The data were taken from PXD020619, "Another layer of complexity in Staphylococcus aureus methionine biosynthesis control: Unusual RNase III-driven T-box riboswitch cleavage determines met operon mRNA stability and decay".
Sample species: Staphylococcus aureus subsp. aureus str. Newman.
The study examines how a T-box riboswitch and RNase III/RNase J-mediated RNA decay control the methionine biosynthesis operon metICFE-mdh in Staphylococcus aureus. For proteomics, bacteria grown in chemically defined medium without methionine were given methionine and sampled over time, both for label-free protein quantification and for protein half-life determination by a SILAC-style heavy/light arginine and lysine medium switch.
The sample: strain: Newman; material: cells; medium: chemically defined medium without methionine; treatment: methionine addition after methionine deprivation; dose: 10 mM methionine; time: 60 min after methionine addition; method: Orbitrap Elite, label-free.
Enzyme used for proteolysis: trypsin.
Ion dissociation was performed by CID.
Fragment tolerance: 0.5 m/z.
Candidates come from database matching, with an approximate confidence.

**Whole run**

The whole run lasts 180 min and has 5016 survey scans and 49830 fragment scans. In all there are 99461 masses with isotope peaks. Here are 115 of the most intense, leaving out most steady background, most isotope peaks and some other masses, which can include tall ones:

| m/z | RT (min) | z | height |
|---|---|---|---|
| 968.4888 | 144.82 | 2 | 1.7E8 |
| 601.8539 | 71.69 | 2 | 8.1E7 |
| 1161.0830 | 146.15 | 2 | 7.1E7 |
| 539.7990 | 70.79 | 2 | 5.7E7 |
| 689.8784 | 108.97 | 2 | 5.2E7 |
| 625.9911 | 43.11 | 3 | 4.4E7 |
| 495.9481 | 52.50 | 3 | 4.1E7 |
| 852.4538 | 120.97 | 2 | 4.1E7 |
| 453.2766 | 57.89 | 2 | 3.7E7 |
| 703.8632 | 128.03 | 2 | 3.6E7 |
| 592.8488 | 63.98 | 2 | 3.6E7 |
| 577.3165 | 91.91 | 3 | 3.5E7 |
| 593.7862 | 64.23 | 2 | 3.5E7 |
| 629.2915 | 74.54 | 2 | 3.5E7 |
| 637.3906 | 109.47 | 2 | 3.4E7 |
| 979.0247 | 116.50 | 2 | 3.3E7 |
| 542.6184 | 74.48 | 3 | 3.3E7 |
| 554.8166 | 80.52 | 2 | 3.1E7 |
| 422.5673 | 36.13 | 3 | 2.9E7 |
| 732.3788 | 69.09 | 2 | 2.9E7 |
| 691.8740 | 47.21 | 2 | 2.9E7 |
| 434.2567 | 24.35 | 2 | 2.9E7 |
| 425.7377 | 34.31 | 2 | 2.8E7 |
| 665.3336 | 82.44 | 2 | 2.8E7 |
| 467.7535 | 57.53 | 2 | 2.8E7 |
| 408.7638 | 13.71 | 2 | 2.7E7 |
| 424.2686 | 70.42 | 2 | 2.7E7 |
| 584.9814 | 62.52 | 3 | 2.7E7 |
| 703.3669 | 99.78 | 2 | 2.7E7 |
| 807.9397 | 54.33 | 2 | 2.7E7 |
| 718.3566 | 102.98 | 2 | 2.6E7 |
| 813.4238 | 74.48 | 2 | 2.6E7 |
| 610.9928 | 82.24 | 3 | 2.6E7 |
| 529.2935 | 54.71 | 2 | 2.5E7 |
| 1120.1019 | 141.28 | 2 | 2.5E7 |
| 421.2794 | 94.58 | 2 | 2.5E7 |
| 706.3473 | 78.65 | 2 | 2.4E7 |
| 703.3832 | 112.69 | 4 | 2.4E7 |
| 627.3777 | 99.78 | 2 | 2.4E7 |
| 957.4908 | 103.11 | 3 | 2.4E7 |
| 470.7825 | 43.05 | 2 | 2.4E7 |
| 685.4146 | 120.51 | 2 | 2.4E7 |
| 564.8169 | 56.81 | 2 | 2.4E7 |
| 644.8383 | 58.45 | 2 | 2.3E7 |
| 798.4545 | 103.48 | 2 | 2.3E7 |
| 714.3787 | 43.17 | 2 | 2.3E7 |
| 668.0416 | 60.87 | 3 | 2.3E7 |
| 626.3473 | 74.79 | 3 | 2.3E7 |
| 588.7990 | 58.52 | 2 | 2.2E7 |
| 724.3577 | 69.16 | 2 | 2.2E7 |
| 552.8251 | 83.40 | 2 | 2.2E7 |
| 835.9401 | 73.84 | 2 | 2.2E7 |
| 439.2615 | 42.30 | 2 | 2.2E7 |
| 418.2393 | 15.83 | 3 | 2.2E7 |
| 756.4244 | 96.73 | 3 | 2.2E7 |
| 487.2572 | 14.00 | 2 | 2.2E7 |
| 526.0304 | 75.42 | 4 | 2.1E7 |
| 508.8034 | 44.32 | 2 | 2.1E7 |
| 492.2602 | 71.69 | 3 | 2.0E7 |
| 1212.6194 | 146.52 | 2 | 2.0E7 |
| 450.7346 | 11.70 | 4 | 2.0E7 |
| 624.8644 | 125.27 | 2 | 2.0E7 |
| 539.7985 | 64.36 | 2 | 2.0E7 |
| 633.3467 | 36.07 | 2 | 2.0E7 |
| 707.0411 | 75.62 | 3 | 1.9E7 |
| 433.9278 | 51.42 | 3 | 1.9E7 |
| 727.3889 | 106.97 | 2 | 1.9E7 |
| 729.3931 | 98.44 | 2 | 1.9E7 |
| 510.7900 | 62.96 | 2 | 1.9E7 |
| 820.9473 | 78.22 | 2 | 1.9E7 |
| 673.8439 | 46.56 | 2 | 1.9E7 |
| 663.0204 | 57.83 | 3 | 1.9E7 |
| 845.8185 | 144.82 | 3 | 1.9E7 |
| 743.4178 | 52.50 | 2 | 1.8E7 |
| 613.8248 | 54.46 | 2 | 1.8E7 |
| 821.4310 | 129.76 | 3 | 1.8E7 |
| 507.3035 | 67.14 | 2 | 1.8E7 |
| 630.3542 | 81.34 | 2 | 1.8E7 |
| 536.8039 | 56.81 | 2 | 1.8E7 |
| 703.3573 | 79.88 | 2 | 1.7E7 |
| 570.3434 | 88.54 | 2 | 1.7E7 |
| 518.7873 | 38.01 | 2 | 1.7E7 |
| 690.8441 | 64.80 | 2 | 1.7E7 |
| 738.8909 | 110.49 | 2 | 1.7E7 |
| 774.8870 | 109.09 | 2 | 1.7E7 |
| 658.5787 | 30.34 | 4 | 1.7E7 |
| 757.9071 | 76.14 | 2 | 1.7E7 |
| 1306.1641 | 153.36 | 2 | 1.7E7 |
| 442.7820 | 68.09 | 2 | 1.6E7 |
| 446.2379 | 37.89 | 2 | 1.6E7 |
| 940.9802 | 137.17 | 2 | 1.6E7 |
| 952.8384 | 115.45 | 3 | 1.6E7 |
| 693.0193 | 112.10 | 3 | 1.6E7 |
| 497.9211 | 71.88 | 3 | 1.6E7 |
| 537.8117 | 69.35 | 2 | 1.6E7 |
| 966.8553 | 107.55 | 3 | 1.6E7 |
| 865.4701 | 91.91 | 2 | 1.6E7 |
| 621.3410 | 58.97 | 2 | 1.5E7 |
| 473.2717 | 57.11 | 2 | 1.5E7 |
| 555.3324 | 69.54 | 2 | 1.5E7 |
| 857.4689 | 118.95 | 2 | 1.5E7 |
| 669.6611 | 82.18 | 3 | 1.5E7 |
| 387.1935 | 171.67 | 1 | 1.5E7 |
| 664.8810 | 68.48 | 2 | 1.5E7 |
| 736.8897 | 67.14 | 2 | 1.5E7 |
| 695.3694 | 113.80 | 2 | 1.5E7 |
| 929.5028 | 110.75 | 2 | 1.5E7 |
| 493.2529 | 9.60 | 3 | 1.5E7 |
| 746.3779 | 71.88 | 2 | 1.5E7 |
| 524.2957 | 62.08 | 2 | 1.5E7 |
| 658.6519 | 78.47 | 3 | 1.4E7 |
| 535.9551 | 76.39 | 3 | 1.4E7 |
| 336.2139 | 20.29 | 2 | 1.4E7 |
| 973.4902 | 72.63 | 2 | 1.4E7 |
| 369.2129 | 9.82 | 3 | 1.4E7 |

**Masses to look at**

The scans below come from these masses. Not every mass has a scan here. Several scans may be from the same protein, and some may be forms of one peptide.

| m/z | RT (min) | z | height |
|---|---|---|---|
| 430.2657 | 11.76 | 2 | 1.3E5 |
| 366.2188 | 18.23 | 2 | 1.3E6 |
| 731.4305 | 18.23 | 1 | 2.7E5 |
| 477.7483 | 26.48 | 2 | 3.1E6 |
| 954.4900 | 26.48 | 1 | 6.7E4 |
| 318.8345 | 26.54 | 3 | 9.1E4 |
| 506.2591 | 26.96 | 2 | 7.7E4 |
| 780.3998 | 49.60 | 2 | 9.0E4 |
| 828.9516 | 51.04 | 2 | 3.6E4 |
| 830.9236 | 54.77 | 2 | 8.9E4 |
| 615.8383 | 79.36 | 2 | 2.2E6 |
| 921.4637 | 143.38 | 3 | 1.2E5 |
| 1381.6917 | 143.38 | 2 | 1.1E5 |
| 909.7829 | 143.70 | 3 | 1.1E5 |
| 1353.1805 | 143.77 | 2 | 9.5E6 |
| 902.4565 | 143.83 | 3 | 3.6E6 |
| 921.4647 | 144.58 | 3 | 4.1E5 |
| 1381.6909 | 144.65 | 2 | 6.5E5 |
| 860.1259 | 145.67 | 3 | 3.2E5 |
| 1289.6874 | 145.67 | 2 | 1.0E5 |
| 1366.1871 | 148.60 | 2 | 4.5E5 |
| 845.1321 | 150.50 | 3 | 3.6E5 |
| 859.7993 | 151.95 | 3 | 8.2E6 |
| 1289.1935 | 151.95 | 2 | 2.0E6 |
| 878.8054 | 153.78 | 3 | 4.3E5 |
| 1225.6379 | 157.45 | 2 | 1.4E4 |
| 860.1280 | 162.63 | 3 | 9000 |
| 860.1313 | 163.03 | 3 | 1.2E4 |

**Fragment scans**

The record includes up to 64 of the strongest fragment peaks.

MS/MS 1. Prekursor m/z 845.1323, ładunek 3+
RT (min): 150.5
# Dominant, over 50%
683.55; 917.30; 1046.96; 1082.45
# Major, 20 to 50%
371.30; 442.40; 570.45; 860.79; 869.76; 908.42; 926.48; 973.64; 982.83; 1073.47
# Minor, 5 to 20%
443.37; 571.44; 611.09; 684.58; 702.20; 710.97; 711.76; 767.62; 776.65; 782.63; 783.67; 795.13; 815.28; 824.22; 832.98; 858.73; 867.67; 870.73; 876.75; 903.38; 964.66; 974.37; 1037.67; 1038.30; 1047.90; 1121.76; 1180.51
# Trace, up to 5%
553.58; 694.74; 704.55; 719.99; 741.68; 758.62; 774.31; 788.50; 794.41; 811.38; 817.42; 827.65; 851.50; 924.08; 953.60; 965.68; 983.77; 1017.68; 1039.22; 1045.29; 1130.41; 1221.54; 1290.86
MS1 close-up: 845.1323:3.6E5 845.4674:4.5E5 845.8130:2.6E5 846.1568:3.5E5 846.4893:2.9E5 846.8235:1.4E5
Annotation:
b20++ 1046.96
b21++ 1082.45
y6+ 683.55
b18-H2O++ 917.30
b19++ or y9+ 982.83
b21-H2O++ 1073.47
y4+ 442.40
y5+ 570.45
b19-H2O++ 973.64
y8+ 869.76
b18++ 926.48
y3+ 371.30
y6+ 13C 684.58
y7+ 782.63
b16-H2O++ 824.22
b17-H2O++ 867.67
b17++ 876.75
b23++ 1180.51
b15-H2O++ 767.62
y5+ 13C 571.44
y9-H2O+ 964.66
y8+ 13C 870.73
b15++ 776.65
y7+ 13C 783.67
b20-H2O++ 1037.67
b12++ 611.09
y4+ 13C 443.37
b16++ 832.98
b14-H2O++ 710.97
b14++ 719.99
Ranking:
  TVGSLPSH[Carbamidomethyl]DGLVSMLLSVLQAPVR (prob. 40%)
  [Carbamidomethyl]-TVGSLPSHDGLVSMLLSVLQAPVR (prob. 20%)
  TVGSLPSHD[Carbamidomethyl]GLVSMLLSVLQAPVR (prob. 10%)

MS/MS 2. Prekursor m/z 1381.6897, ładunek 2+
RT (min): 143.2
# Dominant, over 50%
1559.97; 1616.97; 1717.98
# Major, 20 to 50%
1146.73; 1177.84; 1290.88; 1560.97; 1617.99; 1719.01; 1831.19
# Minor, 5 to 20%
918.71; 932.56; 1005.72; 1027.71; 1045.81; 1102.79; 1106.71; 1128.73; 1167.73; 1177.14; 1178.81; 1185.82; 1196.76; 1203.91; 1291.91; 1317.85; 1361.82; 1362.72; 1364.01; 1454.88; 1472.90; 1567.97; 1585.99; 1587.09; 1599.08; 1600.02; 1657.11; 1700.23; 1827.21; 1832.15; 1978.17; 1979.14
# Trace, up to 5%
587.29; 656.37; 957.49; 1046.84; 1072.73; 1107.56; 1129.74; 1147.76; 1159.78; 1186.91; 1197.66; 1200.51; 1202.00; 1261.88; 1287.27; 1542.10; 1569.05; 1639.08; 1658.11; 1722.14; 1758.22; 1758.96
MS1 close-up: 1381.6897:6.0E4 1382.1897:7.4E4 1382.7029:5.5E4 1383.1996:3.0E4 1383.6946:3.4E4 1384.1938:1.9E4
Annotation:
y17+ 1616.97
y18+ 1717.98
y16+ 1559.97
y17+ 13C 1617.99
y16+ 13C 1560.97
y12+ 1177.84
y19+ 1831.19
y18+ 13C 1719.01
y13+ 1290.88
b11+ 1146.73
y12+ 13C 1178.81
b11-H2O+ 1128.73
y11+ 1106.71
y19+ 13C 1832.15
b16+ 1585.99
b9+ 932.56
b12-H2O+ 1185.82
y13+ 13C 1291.91
b10+ 1045.81
y14+ 1361.82
y10+ 1005.72
y17-NH3+ 1600.02
b16+ 13C 1587.09
b15+ 1472.90
y20+ 1978.17
y14+ 13C 1362.72
b10-H2O+ 1027.71
b15-H2O+ 1454.88
b17+ 1657.11
y26++ 1317.85
y17-H2O+ 1599.08
b16-H2O+ 1567.97
y9+ 918.71
y24++ 1196.76
y20+ 13C 1979.14
b19-H2O+ 1827.21
b12-H2O+ 13C 1186.91
b11+ 13C 1147.76
b7+ 656.37
b10+ 13C 1046.84
b16-H2O+ 13C 1569.05
b17-H2O+ 1639.08
y11+ 13C 1107.56
y16-H2O+ 1542.10
b17+ 13C 1658.11
Ranking:
  AGIEGLDEFLTGPTAIATSSED[Carbamidomethyl]AVAAAK (prob. 30%)
  AGIEGLDEFLTGPTAIATSSE[Carbamidomethyl]DAVAAAK (prob. 25%)
  AGIEGLDEFLTGPTAIATSSEDAVAAAK[Carbamidomethyl] (prob. 10%)

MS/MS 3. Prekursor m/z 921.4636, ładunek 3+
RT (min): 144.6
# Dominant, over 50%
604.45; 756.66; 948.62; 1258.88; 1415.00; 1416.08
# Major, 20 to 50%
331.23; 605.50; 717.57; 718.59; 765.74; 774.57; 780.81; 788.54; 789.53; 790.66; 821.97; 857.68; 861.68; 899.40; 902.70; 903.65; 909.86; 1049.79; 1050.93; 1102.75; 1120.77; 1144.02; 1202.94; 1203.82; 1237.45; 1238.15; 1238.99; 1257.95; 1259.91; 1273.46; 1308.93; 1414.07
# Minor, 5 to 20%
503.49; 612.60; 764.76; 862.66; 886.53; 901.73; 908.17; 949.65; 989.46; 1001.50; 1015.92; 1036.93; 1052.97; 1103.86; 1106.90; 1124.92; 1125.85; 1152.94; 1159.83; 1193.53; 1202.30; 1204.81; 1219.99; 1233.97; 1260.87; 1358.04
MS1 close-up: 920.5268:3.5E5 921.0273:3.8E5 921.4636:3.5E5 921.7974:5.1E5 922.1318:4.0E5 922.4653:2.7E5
Annotation: none
Ranking: unidentified

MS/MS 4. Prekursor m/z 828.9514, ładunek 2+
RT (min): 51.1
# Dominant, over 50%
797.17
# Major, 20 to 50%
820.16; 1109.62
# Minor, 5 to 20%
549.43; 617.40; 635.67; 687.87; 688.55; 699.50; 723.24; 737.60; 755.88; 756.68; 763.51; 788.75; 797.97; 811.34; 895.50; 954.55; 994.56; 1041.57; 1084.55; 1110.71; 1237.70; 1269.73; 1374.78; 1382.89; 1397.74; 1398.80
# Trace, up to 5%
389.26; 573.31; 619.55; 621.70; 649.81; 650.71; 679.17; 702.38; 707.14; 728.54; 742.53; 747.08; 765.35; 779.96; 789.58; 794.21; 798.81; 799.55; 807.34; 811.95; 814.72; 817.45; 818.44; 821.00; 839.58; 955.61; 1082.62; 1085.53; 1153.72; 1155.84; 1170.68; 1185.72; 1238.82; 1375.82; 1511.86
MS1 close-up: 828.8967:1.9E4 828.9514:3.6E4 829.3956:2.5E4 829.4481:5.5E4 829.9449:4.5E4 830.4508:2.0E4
Annotation:
prec-H2O++ 820.16
y13++ 723.24
b13++ 699.50
b13+ 1397.74
b13+ 13C 1398.80
b10+ 1084.55
y8+ 954.55
y9+ 1082.62
b8+ 818.44
y7+ 839.58
y10+ 1153.72
y3+ 389.26
b10+ 13C 1085.53
y6+ 702.38
y5+ 573.31
Ranking:
  VISGFAKDHEALEIK (prob. 99%)

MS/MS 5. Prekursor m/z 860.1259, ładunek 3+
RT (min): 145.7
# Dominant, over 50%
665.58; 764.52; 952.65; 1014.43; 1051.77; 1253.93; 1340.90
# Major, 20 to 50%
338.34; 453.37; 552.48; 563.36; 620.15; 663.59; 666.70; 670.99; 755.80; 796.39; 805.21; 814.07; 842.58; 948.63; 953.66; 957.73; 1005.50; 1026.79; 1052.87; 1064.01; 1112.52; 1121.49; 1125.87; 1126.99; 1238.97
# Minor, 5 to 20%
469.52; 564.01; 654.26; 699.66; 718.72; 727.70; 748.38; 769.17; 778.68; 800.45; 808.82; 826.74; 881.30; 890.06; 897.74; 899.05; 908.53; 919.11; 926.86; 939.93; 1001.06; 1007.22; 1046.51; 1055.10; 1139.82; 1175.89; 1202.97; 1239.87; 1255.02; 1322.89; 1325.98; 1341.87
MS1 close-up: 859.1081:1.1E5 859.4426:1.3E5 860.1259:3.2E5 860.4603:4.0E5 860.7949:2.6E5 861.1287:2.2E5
Annotation:
y8+ 952.65
y5+ 665.58
y12+ 1340.90
y11+ 1253.93
y9+ 1051.77
b19++ 1014.43
y6+ or b14++ 764.52
b20++ 1064.01
b18++ 957.73
b10+ 1125.87
y8+ 13C 953.66
b12++ 663.59
b15-H2O++ 805.21
b15++ 814.07
b14-H2O++ 755.80
y4+ 552.48
b9+ 1026.79
y2+ 338.34
y12++ 670.99
y3+ 453.37
y9+ 13C 1052.87
b21++ 1121.49
b10+ 13C 1126.99
b11++ 620.15
b11+ 1238.97
y5+ 13C 666.70
b21-H2O++ 1112.52
b11+ 13C 1239.87
y11+ 13C 1255.02
y12+ 13C 1341.87
b8+ 897.74
y13++ 727.70
b22++ 1202.97
b4+ 469.52
b7+ 826.74
b12+ 1325.98
y13-H2O++ 718.72
Ranking:
  KQLVDEIAEVLSN[Deamidated]SVSTVIVDYR (prob. 95%)

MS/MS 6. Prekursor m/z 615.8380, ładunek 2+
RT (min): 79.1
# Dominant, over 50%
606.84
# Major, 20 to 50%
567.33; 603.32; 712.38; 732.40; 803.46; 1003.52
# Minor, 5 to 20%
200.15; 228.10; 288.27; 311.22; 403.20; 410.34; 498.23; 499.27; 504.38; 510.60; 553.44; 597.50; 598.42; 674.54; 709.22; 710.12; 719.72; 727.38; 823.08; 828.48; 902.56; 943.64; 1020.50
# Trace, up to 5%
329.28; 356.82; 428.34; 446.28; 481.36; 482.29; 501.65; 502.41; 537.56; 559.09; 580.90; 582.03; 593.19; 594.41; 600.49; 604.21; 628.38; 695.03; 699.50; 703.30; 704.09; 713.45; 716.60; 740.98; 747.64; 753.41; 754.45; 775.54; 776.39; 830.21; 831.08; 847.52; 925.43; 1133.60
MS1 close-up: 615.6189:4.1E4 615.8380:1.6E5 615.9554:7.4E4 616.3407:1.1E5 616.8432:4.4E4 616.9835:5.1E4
Annotation:
prec-H2O++ 606.84
y7+ 803.46
y9+ 1003.52
y6+ 732.40
y5+ 603.32
b4-H2O+ 410.34
y8+ 902.56
y4+ 504.38
y3+ 403.20
b8+ 828.48
b7+ 727.38
b3-H2O+ 311.22
y2+ 288.27
a2+ 200.15
b2+ 228.10
b5-H2O+ 481.36
b3+ 329.28
b6+ 628.38
y9++ 502.41
b4+ 428.34
y5+ 13C 604.21
b9-H2O+ 925.43
Ranking:
  [Carbamidomethyl]-GLTVAEVTDLR (prob. 60%)

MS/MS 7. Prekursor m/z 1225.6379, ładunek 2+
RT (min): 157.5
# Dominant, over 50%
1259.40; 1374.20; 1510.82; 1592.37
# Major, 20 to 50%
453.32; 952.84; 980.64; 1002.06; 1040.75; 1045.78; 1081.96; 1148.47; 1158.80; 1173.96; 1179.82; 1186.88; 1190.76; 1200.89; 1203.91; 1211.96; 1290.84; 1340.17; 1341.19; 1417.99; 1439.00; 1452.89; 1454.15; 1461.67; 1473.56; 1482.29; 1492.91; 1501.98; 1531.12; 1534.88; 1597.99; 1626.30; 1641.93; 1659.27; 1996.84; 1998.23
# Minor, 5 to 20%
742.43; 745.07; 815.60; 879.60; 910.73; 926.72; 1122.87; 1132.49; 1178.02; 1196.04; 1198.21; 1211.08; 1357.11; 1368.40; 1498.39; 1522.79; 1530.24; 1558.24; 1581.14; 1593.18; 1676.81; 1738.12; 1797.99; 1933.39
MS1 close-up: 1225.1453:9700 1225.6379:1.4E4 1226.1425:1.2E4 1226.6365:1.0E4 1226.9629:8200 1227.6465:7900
Annotation: none
Ranking: unknown

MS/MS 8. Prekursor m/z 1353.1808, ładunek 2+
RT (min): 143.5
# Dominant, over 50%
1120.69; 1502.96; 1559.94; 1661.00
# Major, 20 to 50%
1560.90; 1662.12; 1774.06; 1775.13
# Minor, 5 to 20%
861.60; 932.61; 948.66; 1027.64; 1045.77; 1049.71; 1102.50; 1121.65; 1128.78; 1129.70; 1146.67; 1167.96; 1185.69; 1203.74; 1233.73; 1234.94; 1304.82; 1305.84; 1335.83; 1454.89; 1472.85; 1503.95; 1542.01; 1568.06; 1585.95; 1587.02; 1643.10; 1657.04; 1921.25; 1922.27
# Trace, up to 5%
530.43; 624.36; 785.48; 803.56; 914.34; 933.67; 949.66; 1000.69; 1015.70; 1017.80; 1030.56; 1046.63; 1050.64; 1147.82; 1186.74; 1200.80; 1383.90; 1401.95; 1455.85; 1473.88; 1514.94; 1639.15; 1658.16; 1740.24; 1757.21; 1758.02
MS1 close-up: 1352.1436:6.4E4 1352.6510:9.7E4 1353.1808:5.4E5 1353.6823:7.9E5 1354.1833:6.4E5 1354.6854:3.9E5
Annotation:
y17+ 1559.94
y18+ 1661.00
y16+ 1502.96
y12+ 1120.69
y17+ 13C 1560.90
y18+ 13C 1662.12
y19+ 1774.06
y19+ 13C 1775.13
y13+ 1233.73
y16+ 13C 1503.95
b11+ 1146.67
b16+ 1585.95
y12+ 13C 1121.65
b10+ 1045.77
y11+ 1049.71
y20+ 1921.25
b11-H2O+ 1128.78
y20+ 13C 1922.27
y14+ 1304.82
y10+ 948.66
b15-H2O+ 1454.89
b17+ 1657.04
b9+ 932.61
b15+ 1472.85
b12-H2O+ 1185.69
b16+ 13C 1587.02
b12+ 1203.74
b16-H2O+ 1568.06
y9+ 861.60
y14+ 13C 1305.84
b10-H2O+ 1027.64
y18-H2O+ 1643.10
y17-H2O+ 1542.01
a10+ 1017.80
b17+ 13C 1658.16
y11+ 13C 1050.64
y6+ 530.43
b14+ 1401.95
b8+ 785.48
b10+ 13C 1046.63
b14-H2O+ 1383.90
y10+ 13C 949.66
b15+ 13C 1473.88
b18+ 1758.02
b9+ 13C 933.67
b11+ 13C 1147.82
Ranking:
  AGIEGLDEFLTGPTAIATSSEDAVAAAK (prob. 90%)

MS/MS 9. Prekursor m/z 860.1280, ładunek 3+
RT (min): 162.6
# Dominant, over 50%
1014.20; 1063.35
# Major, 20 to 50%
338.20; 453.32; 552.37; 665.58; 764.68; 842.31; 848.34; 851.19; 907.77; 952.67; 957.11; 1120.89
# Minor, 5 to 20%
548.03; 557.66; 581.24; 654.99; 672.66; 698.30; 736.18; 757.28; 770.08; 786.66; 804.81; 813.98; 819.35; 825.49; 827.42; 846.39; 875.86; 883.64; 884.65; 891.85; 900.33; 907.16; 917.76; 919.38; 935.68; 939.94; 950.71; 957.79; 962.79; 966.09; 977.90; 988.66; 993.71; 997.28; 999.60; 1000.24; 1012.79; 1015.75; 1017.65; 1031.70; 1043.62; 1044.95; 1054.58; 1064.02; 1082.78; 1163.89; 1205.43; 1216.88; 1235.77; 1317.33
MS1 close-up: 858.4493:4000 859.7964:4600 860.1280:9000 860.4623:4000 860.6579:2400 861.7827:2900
Same precursor as scan 5, but 17 min later. A modification may sit on another residue here, which would move the fragments between the two sites. Recurring here: that scan's b15++, b18++, b19++, y2+, y3+, y4+, y5+ and y8+.
Annotation:
b20++ 1063.35
b19++ 1014.20
y8+ 952.67
y5+ 665.58
y4+ 552.37
y3+ 453.32
b14++ or y6+ 764.68
y2+ 338.20
b7+ 827.42
b15++ 813.98
b18++ 957.79
Ranking:
  KQ[Deamidated]LVDEIAEVLSNSVSTVIVDYR (prob. 65%)
  KQLVDEIAEVLSN[Deamidated]SVSTVIVDYR (prob. 20%)

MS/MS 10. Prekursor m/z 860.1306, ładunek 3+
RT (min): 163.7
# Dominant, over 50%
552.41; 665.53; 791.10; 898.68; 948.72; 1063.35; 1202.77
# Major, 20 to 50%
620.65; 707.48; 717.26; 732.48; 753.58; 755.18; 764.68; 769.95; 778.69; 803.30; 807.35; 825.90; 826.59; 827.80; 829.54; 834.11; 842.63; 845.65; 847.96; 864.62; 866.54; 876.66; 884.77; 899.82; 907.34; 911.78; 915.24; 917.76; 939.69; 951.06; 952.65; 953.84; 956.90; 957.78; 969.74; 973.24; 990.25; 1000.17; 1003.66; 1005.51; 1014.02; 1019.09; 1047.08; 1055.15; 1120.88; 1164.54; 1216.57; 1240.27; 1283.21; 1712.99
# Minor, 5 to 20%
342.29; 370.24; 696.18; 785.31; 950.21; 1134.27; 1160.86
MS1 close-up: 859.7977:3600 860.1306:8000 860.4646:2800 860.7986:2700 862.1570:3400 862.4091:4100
Annotation:
b20++ 1063.35
y4+ 552.41
y5+ 665.53
b17-H2O++ 898.68
b18++ 956.90
y6+ 764.68
b14-H2O++ 755.18
b19++ 1014.02
y8+ 952.65
b21++ 1120.88
y19++ 1055.15
y16++ 876.66
y8+ 13C 953.84
b16+ 1712.99
b7+ 826.59
b3+ 370.24
a3+ 342.29
Ranking:
  KQLVDEIAEVLSNSVSTVIVDYR picked at isotope +1 (prob. 90%)

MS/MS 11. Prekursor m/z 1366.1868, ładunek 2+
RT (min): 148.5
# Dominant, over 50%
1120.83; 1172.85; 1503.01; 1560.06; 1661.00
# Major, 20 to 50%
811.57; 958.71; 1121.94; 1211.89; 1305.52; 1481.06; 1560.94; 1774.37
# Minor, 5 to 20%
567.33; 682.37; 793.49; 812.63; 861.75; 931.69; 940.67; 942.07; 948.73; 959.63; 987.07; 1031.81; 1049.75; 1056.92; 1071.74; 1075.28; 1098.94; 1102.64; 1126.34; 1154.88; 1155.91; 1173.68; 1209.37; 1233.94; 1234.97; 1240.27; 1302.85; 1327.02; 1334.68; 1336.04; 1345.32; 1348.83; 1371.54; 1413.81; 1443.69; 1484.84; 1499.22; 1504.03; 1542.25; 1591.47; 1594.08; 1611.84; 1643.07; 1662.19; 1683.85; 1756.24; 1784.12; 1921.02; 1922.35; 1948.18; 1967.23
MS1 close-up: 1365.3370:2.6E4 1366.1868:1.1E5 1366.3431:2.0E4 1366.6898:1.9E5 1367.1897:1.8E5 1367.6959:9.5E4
Annotation:
y17+ 1560.06
y16+ 1503.01
b11+ 1172.85
y12+ 1120.83
y18+ 1661.00
b9+ 958.71
y17+ 13C 1560.94
b8+ 811.57
b12-H2O+ 1211.89
y19+ 1774.37
y12+ 13C 1121.94
b15-H2O+ 1481.06
y16+ 13C 1504.03
b15+ 1499.22
y13+ 1233.94
y11+ 1049.75
b7+ 682.37
b13+ 1327.02
y18+ 13C 1662.19
b10+ 1071.74
b9+ 13C 959.63
y20+ 1921.02
b9-H2O+ 940.67
b16-H2O+ 1594.08
y10+ 948.73
b18+ 1784.12
b6+ 567.33
b11+ 13C 1173.68
y9+ 861.75
b8+ 13C 812.63
y10-NH3+ 931.69
y19-H2O+ or a18+ 1756.24
b8-H2O+ 793.49
y11-H2O+ 1031.81
y18-H2O+ 1643.07
b11-H2O+ 1154.88
Ranking:
  [Delta:H(2)C(2)]-AGIEGLDEFLTGPTAIATSSEDAVAAAK (prob. 35%)

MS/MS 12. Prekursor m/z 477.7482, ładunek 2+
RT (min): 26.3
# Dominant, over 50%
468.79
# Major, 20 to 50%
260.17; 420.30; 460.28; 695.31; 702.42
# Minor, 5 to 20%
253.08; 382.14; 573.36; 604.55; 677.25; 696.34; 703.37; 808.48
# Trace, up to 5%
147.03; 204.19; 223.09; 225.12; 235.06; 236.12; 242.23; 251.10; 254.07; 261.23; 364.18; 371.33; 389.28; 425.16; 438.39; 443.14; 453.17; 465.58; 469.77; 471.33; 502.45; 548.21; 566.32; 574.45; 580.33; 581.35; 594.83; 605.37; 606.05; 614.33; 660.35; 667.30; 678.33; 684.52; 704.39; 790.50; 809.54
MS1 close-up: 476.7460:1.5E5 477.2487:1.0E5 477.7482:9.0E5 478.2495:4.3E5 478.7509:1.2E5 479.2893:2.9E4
Relative to scan 4, this peptide measures about 702.41 Da lighter. The peaks in common include scan 4's y3+, y5+ and y6+. Shifted by that mass: scan 4's b10+ to 382.14 (b3+ here), b13+ to 695.31 (b6+ here).
Annotation:
prec-H2O++ 468.79
b6+ 695.31
y6+ 702.42
y2+ 260.17
y7++ 420.30
b2+ 253.08
y5+ 573.36
y6+ 13C 703.37
b6-H2O+ 677.25
b6+ 13C 696.34
b3+ 382.14
b7+ 808.48
b5+ 566.32
b4+ 453.17
y2-H2O+ 242.23
b2-NH3+ 236.12
y3+ 389.28
b3-H2O+ 364.18
b7-H2O+ 790.50
y4+ 502.45
y5+ 13C 574.45
y1+ 147.03
b7+ 13C 809.54
b6-H2O+ 13C 678.33
Ranking:
  DHEALEIK (prob. 99%)

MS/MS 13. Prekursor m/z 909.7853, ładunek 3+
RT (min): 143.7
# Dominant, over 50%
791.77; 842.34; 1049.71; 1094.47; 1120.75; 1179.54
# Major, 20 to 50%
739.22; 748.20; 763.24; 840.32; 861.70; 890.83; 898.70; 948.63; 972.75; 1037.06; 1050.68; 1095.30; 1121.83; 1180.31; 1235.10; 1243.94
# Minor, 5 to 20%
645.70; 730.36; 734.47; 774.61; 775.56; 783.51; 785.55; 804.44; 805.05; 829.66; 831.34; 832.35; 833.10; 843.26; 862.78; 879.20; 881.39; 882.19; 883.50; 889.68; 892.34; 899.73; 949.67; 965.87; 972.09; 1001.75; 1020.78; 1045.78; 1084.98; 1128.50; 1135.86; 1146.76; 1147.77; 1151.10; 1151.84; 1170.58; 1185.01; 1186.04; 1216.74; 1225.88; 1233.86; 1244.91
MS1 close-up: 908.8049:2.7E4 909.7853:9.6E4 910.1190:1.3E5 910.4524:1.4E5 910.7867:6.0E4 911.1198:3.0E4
Annotation: none
Ranking: not identified

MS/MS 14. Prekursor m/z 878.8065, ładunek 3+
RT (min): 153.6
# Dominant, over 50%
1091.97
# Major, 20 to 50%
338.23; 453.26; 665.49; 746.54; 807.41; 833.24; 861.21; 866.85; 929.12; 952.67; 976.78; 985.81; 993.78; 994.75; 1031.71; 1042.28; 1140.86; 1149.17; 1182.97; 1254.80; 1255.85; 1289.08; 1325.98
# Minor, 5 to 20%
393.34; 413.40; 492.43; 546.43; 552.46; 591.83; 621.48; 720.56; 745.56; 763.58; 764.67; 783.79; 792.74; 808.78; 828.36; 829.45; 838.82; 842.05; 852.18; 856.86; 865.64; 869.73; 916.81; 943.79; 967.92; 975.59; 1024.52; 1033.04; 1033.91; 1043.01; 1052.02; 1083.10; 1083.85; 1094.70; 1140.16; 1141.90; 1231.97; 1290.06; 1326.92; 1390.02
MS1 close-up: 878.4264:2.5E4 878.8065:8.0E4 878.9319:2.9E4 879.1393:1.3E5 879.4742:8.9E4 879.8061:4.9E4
Annotation:
b20++ 1091.97
b15-H2O++ 833.24
b19++ 1042.28
b18-H2O++ 976.78
y5+ 665.49
y8+ 952.67
b18++ 985.81
b21++ 1149.17
y6-H2O+ 746.54
y2+ 338.23
y3+ 453.26
y4+ 552.46
b14++ 792.74
b15++ 842.05
y7+ 865.64
Ranking:
  [Carbamidomethyl]-KQLVDEIAEVLSNSVSTVIVDYR (prob. 40%)
  K[Carbamidomethyl]QLVDEIAEVLSNSVSTVIVDYR (prob. 10%)
  KQLVDEIAE[Carbamidomethyl]VLSNSVSTVIVDYR (prob. 10%)
  KQLVD[Carbamidomethyl]EIAEVLSNSVSTVIVDYR (prob. 5%)

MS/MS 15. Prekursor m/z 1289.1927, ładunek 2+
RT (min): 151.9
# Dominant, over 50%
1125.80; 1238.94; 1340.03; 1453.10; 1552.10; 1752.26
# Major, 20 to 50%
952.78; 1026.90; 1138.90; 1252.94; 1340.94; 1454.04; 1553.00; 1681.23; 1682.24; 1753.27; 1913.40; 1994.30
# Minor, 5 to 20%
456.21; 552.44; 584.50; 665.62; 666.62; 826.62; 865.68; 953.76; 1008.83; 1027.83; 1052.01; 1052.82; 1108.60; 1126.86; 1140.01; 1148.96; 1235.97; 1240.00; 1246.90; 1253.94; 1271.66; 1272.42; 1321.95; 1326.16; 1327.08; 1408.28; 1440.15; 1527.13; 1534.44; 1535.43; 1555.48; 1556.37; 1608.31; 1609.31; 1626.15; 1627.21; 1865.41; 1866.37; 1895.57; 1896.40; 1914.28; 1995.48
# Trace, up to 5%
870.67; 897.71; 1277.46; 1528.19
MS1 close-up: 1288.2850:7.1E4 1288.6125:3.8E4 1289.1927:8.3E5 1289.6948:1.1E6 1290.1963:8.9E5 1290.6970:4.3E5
Relative to scan 5, this peptide measures about 0.99 Da lighter. Shared peaks include scan 5's b9+, b10+, b11+, b12+, y4+, y5+, y8+ and y9+.
Annotation:
y13+ 1453.10
y12+ 1340.03
b10+ 1125.80
b11+ 1238.94
y14+ 1552.10
y16+ 1752.26
y13+ 13C 1454.04
y11+ 1252.94
y8+ 952.78
y12+ 13C 1340.94
y16+ 13C 1753.27
y18+ 1994.30
y14+ 13C 1553.00
b9+ 1026.90
y15+ 13C 1682.24
y15+ 1681.23
b18+ 1913.40
y10+ 1138.90
b12+ 1326.16
b10+ 13C 1126.86
b11+ 13C 1240.00
y5+ 665.62
y18+ 13C 1995.48
b13+ 1440.15
b15+ 1626.15
y11+ 13C 1253.94
b7+ 826.62
b15+ 13C 1627.21
b15-NH3+ 1609.31
b9+ 13C 1027.83
y17+ 13C 1866.37
y12-H2O+ 1321.95
y8+ 13C 953.76
b12+ 13C 1327.08
y10+ 13C 1140.01
b15-H2O+ 1608.31
b18+ 13C 1914.28
y17+ 1865.41
y9+ 1052.01
b14+ 1527.13
b5+ 584.50
y4+ 552.44
y7+ 865.68
y11-NH3+ 1235.97
y5+ 13C 666.62
y9+ 13C 1052.82
b9-H2O+ 1008.83
b14+ 13C 1528.19
b8+ 897.71
Ranking:
  KQLVDEIAEVLSNSVSTVIVDYR (prob. 99%)

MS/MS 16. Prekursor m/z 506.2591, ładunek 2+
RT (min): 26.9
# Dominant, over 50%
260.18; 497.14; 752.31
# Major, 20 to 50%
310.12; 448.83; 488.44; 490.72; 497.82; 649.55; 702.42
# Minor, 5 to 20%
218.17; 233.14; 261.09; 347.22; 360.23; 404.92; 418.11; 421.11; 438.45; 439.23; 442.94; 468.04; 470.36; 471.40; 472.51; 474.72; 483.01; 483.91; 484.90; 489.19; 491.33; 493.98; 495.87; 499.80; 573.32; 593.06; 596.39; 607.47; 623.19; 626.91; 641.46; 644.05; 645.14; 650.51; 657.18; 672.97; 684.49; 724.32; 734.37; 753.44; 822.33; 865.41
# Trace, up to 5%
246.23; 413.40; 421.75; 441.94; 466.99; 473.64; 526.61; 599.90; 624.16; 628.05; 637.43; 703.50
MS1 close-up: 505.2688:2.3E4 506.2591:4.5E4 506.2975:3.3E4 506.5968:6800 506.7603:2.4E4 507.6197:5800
Against scan 12, this peptide measures about 57.02 Da heavier. Shared peaks include that scan's y2+, y5+ and y6+. Shifted by that mass: scan 12's b2+ to 310.12, b3+ to 439.23, b5+ to 623.19, b6+ to 752.31, b7+ to 865.41.
Annotation:
prec-H2O++ 497.14
b6+ 752.31
y2+ 260.18
b2+ 310.12
y7++ 448.83
y6+ 702.42
b6+ 13C 753.44
b7+ 865.41
b5+ 623.19
b3+ 439.23
y5+ 573.32
b6-H2O+ 734.37
y6-H2O+ 684.49
b3-H2O+ 421.11
a6+ 724.32
y6+ 13C 703.50
b5+ 13C 624.16
Ranking:
  DH[Carbamidomethyl]EALEIK (prob. 55%)
  [Carbamidomethyl]-DHEALEIK (prob. 5%)

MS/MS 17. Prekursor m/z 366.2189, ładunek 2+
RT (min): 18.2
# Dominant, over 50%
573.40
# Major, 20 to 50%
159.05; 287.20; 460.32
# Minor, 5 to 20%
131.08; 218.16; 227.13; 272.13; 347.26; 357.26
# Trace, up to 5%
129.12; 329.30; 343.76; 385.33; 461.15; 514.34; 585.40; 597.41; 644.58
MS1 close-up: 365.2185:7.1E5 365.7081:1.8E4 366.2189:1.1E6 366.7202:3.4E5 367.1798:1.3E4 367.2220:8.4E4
Annotation:
y5+ 573.40
y4+ 460.32
b2+ 159.05
y5++ 287.20
a2+ 131.08
b3+ 272.13
y2+ 218.16
y3+ 347.26
b5+ 514.34
b4+ 385.33
b6+ 585.40
y4+ 13C 461.15
y1-H2O+ 129.12
Ranking:
  SAIIEAK (prob. 99%)

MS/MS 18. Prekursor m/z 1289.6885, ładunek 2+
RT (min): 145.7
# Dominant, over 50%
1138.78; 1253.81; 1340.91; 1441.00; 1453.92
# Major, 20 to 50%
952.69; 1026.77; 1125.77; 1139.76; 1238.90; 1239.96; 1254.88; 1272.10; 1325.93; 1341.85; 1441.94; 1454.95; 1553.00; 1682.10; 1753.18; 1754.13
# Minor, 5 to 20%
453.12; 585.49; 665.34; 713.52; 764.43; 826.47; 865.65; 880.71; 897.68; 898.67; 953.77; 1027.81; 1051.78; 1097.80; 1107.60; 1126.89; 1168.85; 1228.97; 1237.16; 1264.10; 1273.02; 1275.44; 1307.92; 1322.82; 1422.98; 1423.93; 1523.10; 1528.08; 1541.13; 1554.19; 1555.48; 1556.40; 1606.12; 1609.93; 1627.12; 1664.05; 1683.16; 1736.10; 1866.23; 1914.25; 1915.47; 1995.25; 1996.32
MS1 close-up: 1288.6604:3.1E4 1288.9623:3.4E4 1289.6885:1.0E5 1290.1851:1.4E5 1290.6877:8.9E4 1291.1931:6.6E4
The same neutral mass as scan 5, in a different charge state and at about the same time. The peaks in common include that scan's b9+, b10+, b11+, b12+, y8+, y9+, y11+ and y12+.
Annotation:
y10+ 1138.78
y12+ 1340.91
y13+ 1453.92
y11+ 1253.81
b13+ 1441.00
b11+ 1238.90
b10+ 1125.77
y10+ 13C 1139.76
y13+ 13C 1454.95
y16+ 1753.18
b12+ 1325.93
y14+ 1553.00
y15+ 1682.10
b9+ 1026.77
y16+ 13C 1754.13
b13+ 13C 1441.94
y11+ 13C 1254.88
y12+ 13C 1341.85
y8+ 952.69
b11+ 13C 1239.96
b7+ 826.47
b10+ 13C 1126.89
y15+ 13C 1683.16
y14+ 13C 1554.19
b18+ 1914.25
y18+ 13C 1996.32
y18+ 1995.25
b15+ 1627.12
y9+ 1051.78
y17+ 1866.23
b8+ 897.68
b15-NH3+ 1609.93
y6+ or b14++ 764.43
y16-NH3+ 1736.10
b12-H2O+ 1307.92
b14+ 1528.08
y15-H2O+ 1664.05
b9+ 13C 1027.81
b8-NH3+ 880.71
y7+ 865.65
b13-H2O+ 1422.98
b8+ 13C 898.67
y8+ 13C 953.77
b6+ 713.52
a10+ 1097.80
y12-H2O+ 1322.82
Ranking:
  KQLVDEIAEVLSN[Deamidated]SVSTVIVDYR (prob. 99%)

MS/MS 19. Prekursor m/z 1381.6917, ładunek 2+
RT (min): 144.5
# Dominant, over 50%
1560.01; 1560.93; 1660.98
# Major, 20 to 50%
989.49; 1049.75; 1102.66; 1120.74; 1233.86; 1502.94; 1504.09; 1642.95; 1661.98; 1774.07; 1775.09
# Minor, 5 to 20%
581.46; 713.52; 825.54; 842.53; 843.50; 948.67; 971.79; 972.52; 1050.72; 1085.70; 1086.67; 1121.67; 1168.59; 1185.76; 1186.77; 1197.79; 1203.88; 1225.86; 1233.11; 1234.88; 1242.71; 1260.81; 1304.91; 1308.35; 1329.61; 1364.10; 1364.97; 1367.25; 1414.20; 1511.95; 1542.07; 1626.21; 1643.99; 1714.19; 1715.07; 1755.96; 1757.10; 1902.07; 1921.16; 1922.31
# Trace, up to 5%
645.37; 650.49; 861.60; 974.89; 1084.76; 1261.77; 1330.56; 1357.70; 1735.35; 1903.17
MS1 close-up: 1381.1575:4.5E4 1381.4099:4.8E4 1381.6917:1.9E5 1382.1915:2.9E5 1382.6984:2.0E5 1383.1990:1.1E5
Annotation:
y17+ 1560.01
y18+ 1660.98
y17+ 13C 1560.93
y16+ 1502.94
y19+ 1774.07
y12+ 1120.74
y18+ 13C 1661.98
y13+ 1233.86
b10+ 1102.66
y16+ 13C 1504.09
b16+ 1642.95
y19+ 13C 1775.09
b9+ 989.49
y11+ 1049.75
b11-H2O+ 1185.76
b12-H2O+ 1242.71
b8+ 842.53
b11+ 1203.88
y12+ 13C 1121.67
y20+ 1921.16
y10+ 948.67
y13+ 13C 1234.88
y14+ 1304.91
b8-NH3+ 825.54
b11-H2O+ 13C 1186.77
b7+ 713.52
y20+ 13C 1922.31
b6-NH3+ 581.46
b15-H2O+ 1511.95
b10-NH3+ 1085.70
b17+ 1714.19
b17+ 13C 1715.07
b19+ 1902.07
b12+ 1260.81
y17-H2O+ 1542.07
y11+ 13C 1050.72
b10-H2O+ 1084.76
y9+ 861.60
y7+ 645.37
b13+ 1357.70
b12+ 13C 1261.77
Ranking:
  AGIE[Carbamidomethyl]GLDEFLTGPTAIATSSEDAVAAAK (prob. 15%)
  AGIEGLD[Carbamidomethyl]EFLTGPTAIATSSEDAVAAAK (prob. 10%)
  [Carbamidomethyl]-AGIEGLDEFLTGPTAIATSSEDAVAAAK (prob. 10%)

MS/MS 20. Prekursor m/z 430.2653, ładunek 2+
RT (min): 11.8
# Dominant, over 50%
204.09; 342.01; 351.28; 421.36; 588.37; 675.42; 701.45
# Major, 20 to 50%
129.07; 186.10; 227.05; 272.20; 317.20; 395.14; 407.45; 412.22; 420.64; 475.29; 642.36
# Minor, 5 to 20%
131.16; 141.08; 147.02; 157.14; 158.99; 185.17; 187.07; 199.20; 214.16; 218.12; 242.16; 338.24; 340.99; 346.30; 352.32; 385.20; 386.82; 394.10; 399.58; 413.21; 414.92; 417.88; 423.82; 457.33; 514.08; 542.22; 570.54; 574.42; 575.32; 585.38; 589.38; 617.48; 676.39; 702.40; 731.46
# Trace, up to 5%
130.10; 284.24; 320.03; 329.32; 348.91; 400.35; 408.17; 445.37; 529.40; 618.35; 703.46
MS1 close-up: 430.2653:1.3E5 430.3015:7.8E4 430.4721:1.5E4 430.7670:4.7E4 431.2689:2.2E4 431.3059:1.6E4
Compared with scan 17, the neutral mass is about 128.09 Da heavier. The peaks in common include that scan's b2+, b3+, b4+ and b6+. Moved by the same mass, divided by the ion's charge: that scan's y2+ to 346.30 (y3+ here), y3+ to 475.29 (y4+ here), y4+ to 588.37 (y5+ here), y5+ to 701.45 (y6+ here), y5++ to 351.28 (y6++ here).
Annotation:
y5+ 588.37
prec-H2O++ 421.36
y6++ 351.28
y6+ 701.45
y4+ 475.29
b3+ 272.20
y1-H2O+ 129.07
y1+ 147.02
y7++ 386.82
b4+ 385.20
b2+ 158.99
b6+ 585.38
y5+ 13C 589.38
y6+ 13C 702.40
y3+ 346.30
a2+ 131.16
b2-H2O+ 141.08
Ranking:
  SAIIEAKK (prob. 99%)

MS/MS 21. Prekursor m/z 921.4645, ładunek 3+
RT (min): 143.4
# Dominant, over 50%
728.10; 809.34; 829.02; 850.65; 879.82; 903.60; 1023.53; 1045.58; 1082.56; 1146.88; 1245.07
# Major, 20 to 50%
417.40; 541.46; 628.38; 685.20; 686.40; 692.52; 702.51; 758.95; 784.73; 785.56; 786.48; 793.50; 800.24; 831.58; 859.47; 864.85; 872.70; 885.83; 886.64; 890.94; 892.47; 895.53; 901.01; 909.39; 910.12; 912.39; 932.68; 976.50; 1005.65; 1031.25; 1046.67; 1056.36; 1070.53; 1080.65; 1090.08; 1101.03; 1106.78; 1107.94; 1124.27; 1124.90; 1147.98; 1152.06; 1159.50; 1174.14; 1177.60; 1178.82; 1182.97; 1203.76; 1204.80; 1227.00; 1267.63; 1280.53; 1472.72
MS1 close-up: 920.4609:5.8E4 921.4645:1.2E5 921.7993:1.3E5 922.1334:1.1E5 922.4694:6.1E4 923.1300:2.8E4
Annotation:
b15-H2O++ 728.10
b10+ 1045.58
b18++ 879.82
b26++ 1245.07
b17++ 829.02
y17++ 809.34
y10+ 1005.65
b27++ 1280.53
y4+ 417.40
b16++ 793.50
y11+ 1106.78
y8+ 831.58
y7+ 702.51
y11+ 13C 1107.94
b23++ 1124.27
b9+ 932.68
b8+ 785.56
y12+ 1177.60
b12+ 1203.76
b10+ 13C 1046.67
y18++ 859.47
b15+ 1472.72
y17-H2O++ 800.24
b14-H2O++ 692.52
b16-H2O++ 784.73
b21++ 1031.25
b6+ 541.46
b12+ 13C 1204.80
Ranking:
  AGIEGLDEFLTGPTAIATSSEDAVAAAK[Carbamidomethyl] (prob. 15%)
  AGIEGLDEFLTGPTAIATSSED[Carbamidomethyl]AVAAAK (prob. 15%)

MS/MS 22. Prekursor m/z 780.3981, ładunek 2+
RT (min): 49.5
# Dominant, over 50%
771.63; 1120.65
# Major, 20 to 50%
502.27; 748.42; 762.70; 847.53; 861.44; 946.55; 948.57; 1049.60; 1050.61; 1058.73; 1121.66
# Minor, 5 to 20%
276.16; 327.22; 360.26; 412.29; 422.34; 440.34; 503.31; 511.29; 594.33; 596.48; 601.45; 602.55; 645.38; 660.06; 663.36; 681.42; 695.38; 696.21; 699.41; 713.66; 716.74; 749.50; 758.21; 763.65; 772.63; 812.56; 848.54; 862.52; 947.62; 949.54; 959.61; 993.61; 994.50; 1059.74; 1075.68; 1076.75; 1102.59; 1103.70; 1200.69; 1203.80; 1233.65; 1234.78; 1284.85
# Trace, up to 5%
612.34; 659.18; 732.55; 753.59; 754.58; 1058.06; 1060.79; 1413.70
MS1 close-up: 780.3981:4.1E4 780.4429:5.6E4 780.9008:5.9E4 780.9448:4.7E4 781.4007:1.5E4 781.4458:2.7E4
Relative to scan 8, this peptide measures about 1145.57 Da lighter. Shared peaks include scan 8's y9+, y10+, y11+, y12+ and y13+. Moved by the same mass: scan 8's b15+ to 327.22 (b4+ here), b16+ to 440.34 (b5+ here), b17+ to 511.29 (b6+ here), b18+ to 612.34 (b7+ here).
Annotation:
prec-H2O++ 771.63
y12+ 1120.65
y11+ 1049.60
y10+ 948.57
y9+ 861.44
y12+ 13C 1121.66
y11+ 13C 1050.61
b7-H2O+ 594.33
y10+ 13C 949.54
y13+ 1233.65
b6+ 511.29
y4+ 360.26
b8+ 699.41
b5+ 440.34
b8-H2O+ 681.42
y7+ 645.38
y9+ 13C 862.52
a5+ 412.29
y12-H2O+ 1102.59
y13+ 13C 1234.78
y12-H2O+ 13C 1103.70
b13+ 1200.69
b4+ 327.22
b16+ 1413.70
b7+ 612.34
Ranking:
  GPTAIATSSEDAVAAAK (prob. 99%)

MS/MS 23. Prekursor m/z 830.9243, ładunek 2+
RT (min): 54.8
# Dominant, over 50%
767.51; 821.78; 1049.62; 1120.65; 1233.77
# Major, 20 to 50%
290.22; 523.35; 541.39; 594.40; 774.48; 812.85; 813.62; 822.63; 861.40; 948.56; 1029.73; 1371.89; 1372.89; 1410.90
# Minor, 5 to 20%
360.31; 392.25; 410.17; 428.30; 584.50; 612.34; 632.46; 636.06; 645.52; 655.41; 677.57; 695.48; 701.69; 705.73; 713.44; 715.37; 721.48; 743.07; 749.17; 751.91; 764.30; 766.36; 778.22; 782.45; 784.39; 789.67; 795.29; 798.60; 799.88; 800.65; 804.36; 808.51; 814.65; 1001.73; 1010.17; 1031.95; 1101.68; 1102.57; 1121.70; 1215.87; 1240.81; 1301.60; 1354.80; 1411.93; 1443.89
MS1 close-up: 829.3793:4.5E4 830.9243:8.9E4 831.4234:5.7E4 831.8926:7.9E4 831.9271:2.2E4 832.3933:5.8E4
Against scan 22, the neutral mass is about 101.05 Da heavier. Shared peaks include that scan's y4+, y7+, y9+, y10+, y11+, y12+ and y13+. Moved by the same mass: that scan's b4+ to 428.30 (b5+ here), b5+ to 541.39 (b6+ here), b6+ to 612.34 (b7+ here), b7+ to 713.44 (b8+ here), b13+ to 1301.60 (b14+ here).
Annotation:
y12+ 1120.65
y11+ 1049.62
prec-H2O++ 821.78
y13+ 1233.77
y10+ 948.56
y9+ 861.40
b7-H2O+ 594.40
b6+ 541.39
b6-H2O+ 523.35
y8+ 774.48
y16++ 751.91
b8+ 713.44
y12-H2O+ 1102.57
b5+ 428.30
b7+ 612.34
b8-H2O+ 695.48
b9-H2O+ 782.45
y16-H2O++ 743.07
b14+ 1301.60
y4+ 360.31
a7+ 584.50
y7+ 645.52
y12+ 13C 1121.70
b15-H2O+ 1354.80
b16+ 1443.89
Ranking:
  TGPTAIATSSEDAVAAAK (prob. 99%)

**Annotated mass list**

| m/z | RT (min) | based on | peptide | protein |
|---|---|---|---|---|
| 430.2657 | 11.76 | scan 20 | SAIIEAKK | rplJ |
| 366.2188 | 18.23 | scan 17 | SAIIEAK | rplJ |
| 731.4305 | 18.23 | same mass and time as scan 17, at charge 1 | SAIIEAK | rplJ |
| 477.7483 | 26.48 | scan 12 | DHEALEIK | rplJ |
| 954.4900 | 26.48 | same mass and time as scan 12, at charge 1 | DHEALEIK | rplJ |
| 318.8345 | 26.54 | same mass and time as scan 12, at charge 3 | DHEALEIK | rplJ |
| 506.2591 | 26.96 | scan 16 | DH[Carbamidomethyl]EALEIK (uncertain) | rplJ, if the peptide is right |
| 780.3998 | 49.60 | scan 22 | GPTAIATSSEDAVAAAK | rplJ |
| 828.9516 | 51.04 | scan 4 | VISGFAKDHEALEIK | rplJ |
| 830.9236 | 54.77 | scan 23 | TGPTAIATSSEDAVAAAK | rplJ |
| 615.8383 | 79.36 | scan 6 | [Carbamidomethyl]-GLTVAEVTDLR (uncertain) | rplJ, if the peptide is right |
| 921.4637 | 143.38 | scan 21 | AGIEGLDEFLTGPTAIATSSEDAVAAAK[Carbamidomethyl] (only a guess) | rplJ, if the peptide is right |
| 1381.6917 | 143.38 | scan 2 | AGIEGLDEFLTGPTAIATSSED[Carbamidomethyl]AVAAAK (only a guess) | rplJ, if the peptide is right |
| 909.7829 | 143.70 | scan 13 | unknown | - |
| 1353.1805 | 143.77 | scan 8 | AGIEGLDEFLTGPTAIATSSEDAVAAAK | rplJ |
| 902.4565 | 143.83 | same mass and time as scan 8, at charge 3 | AGIEGLDEFLTGPTAIATSSEDAVAAAK | rplJ |
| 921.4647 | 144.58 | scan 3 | unknown | - |
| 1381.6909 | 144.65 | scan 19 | AGIE[Carbamidomethyl]GLDEFLTGPTAIATSSEDAVAAAK (only a guess) | rplJ, if the peptide is right |
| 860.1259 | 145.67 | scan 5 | KQLVDEIAEVLSN[Deamidated]SVSTVIVDYR | rplJ |
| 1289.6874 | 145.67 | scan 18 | KQLVDEIAEVLSN[Deamidated]SVSTVIVDYR | rplJ |
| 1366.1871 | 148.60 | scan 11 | [Delta:H(2)C(2)]-AGIEGLDEFLTGPTAIATSSEDAVAAAK (only a guess) | rplJ, if the peptide is right |
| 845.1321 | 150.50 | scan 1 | TVGSLPSH[Carbamidomethyl]DGLVSMLLSVLQAPVR (only a guess) | rplJ, if the peptide is right |
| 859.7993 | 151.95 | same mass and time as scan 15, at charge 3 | KQLVDEIAEVLSNSVSTVIVDYR | rplJ |
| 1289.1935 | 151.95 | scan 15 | KQLVDEIAEVLSNSVSTVIVDYR | rplJ |
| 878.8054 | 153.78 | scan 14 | [Carbamidomethyl]-KQLVDEIAEVLSNSVSTVIVDYR (only a guess) | rplJ, if the peptide is right |
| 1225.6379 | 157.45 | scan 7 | unknown | - |
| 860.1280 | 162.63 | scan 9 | KQ[Deamidated]LVDEIAEVLSNSVSTVIVDYR (uncertain) | rplJ, if the peptide is right |
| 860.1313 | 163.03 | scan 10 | KQLVDEIAEVLSNSVSTVIVDYR picked at isotope +1 | rplJ |

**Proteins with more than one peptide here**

- Scans 4, 5, 8, 10, 12, 15, 17, 18, 20, 22 and 23: 8 peptides of Large ribosomal subunit protein uL10 (rplJ, A6QEJ1). These scans cover residues 2-31 and 67-109 of its 166 residues. Scans 1, 2, 6, 9, 11, 14, 16, 19 and 21 may belong here too.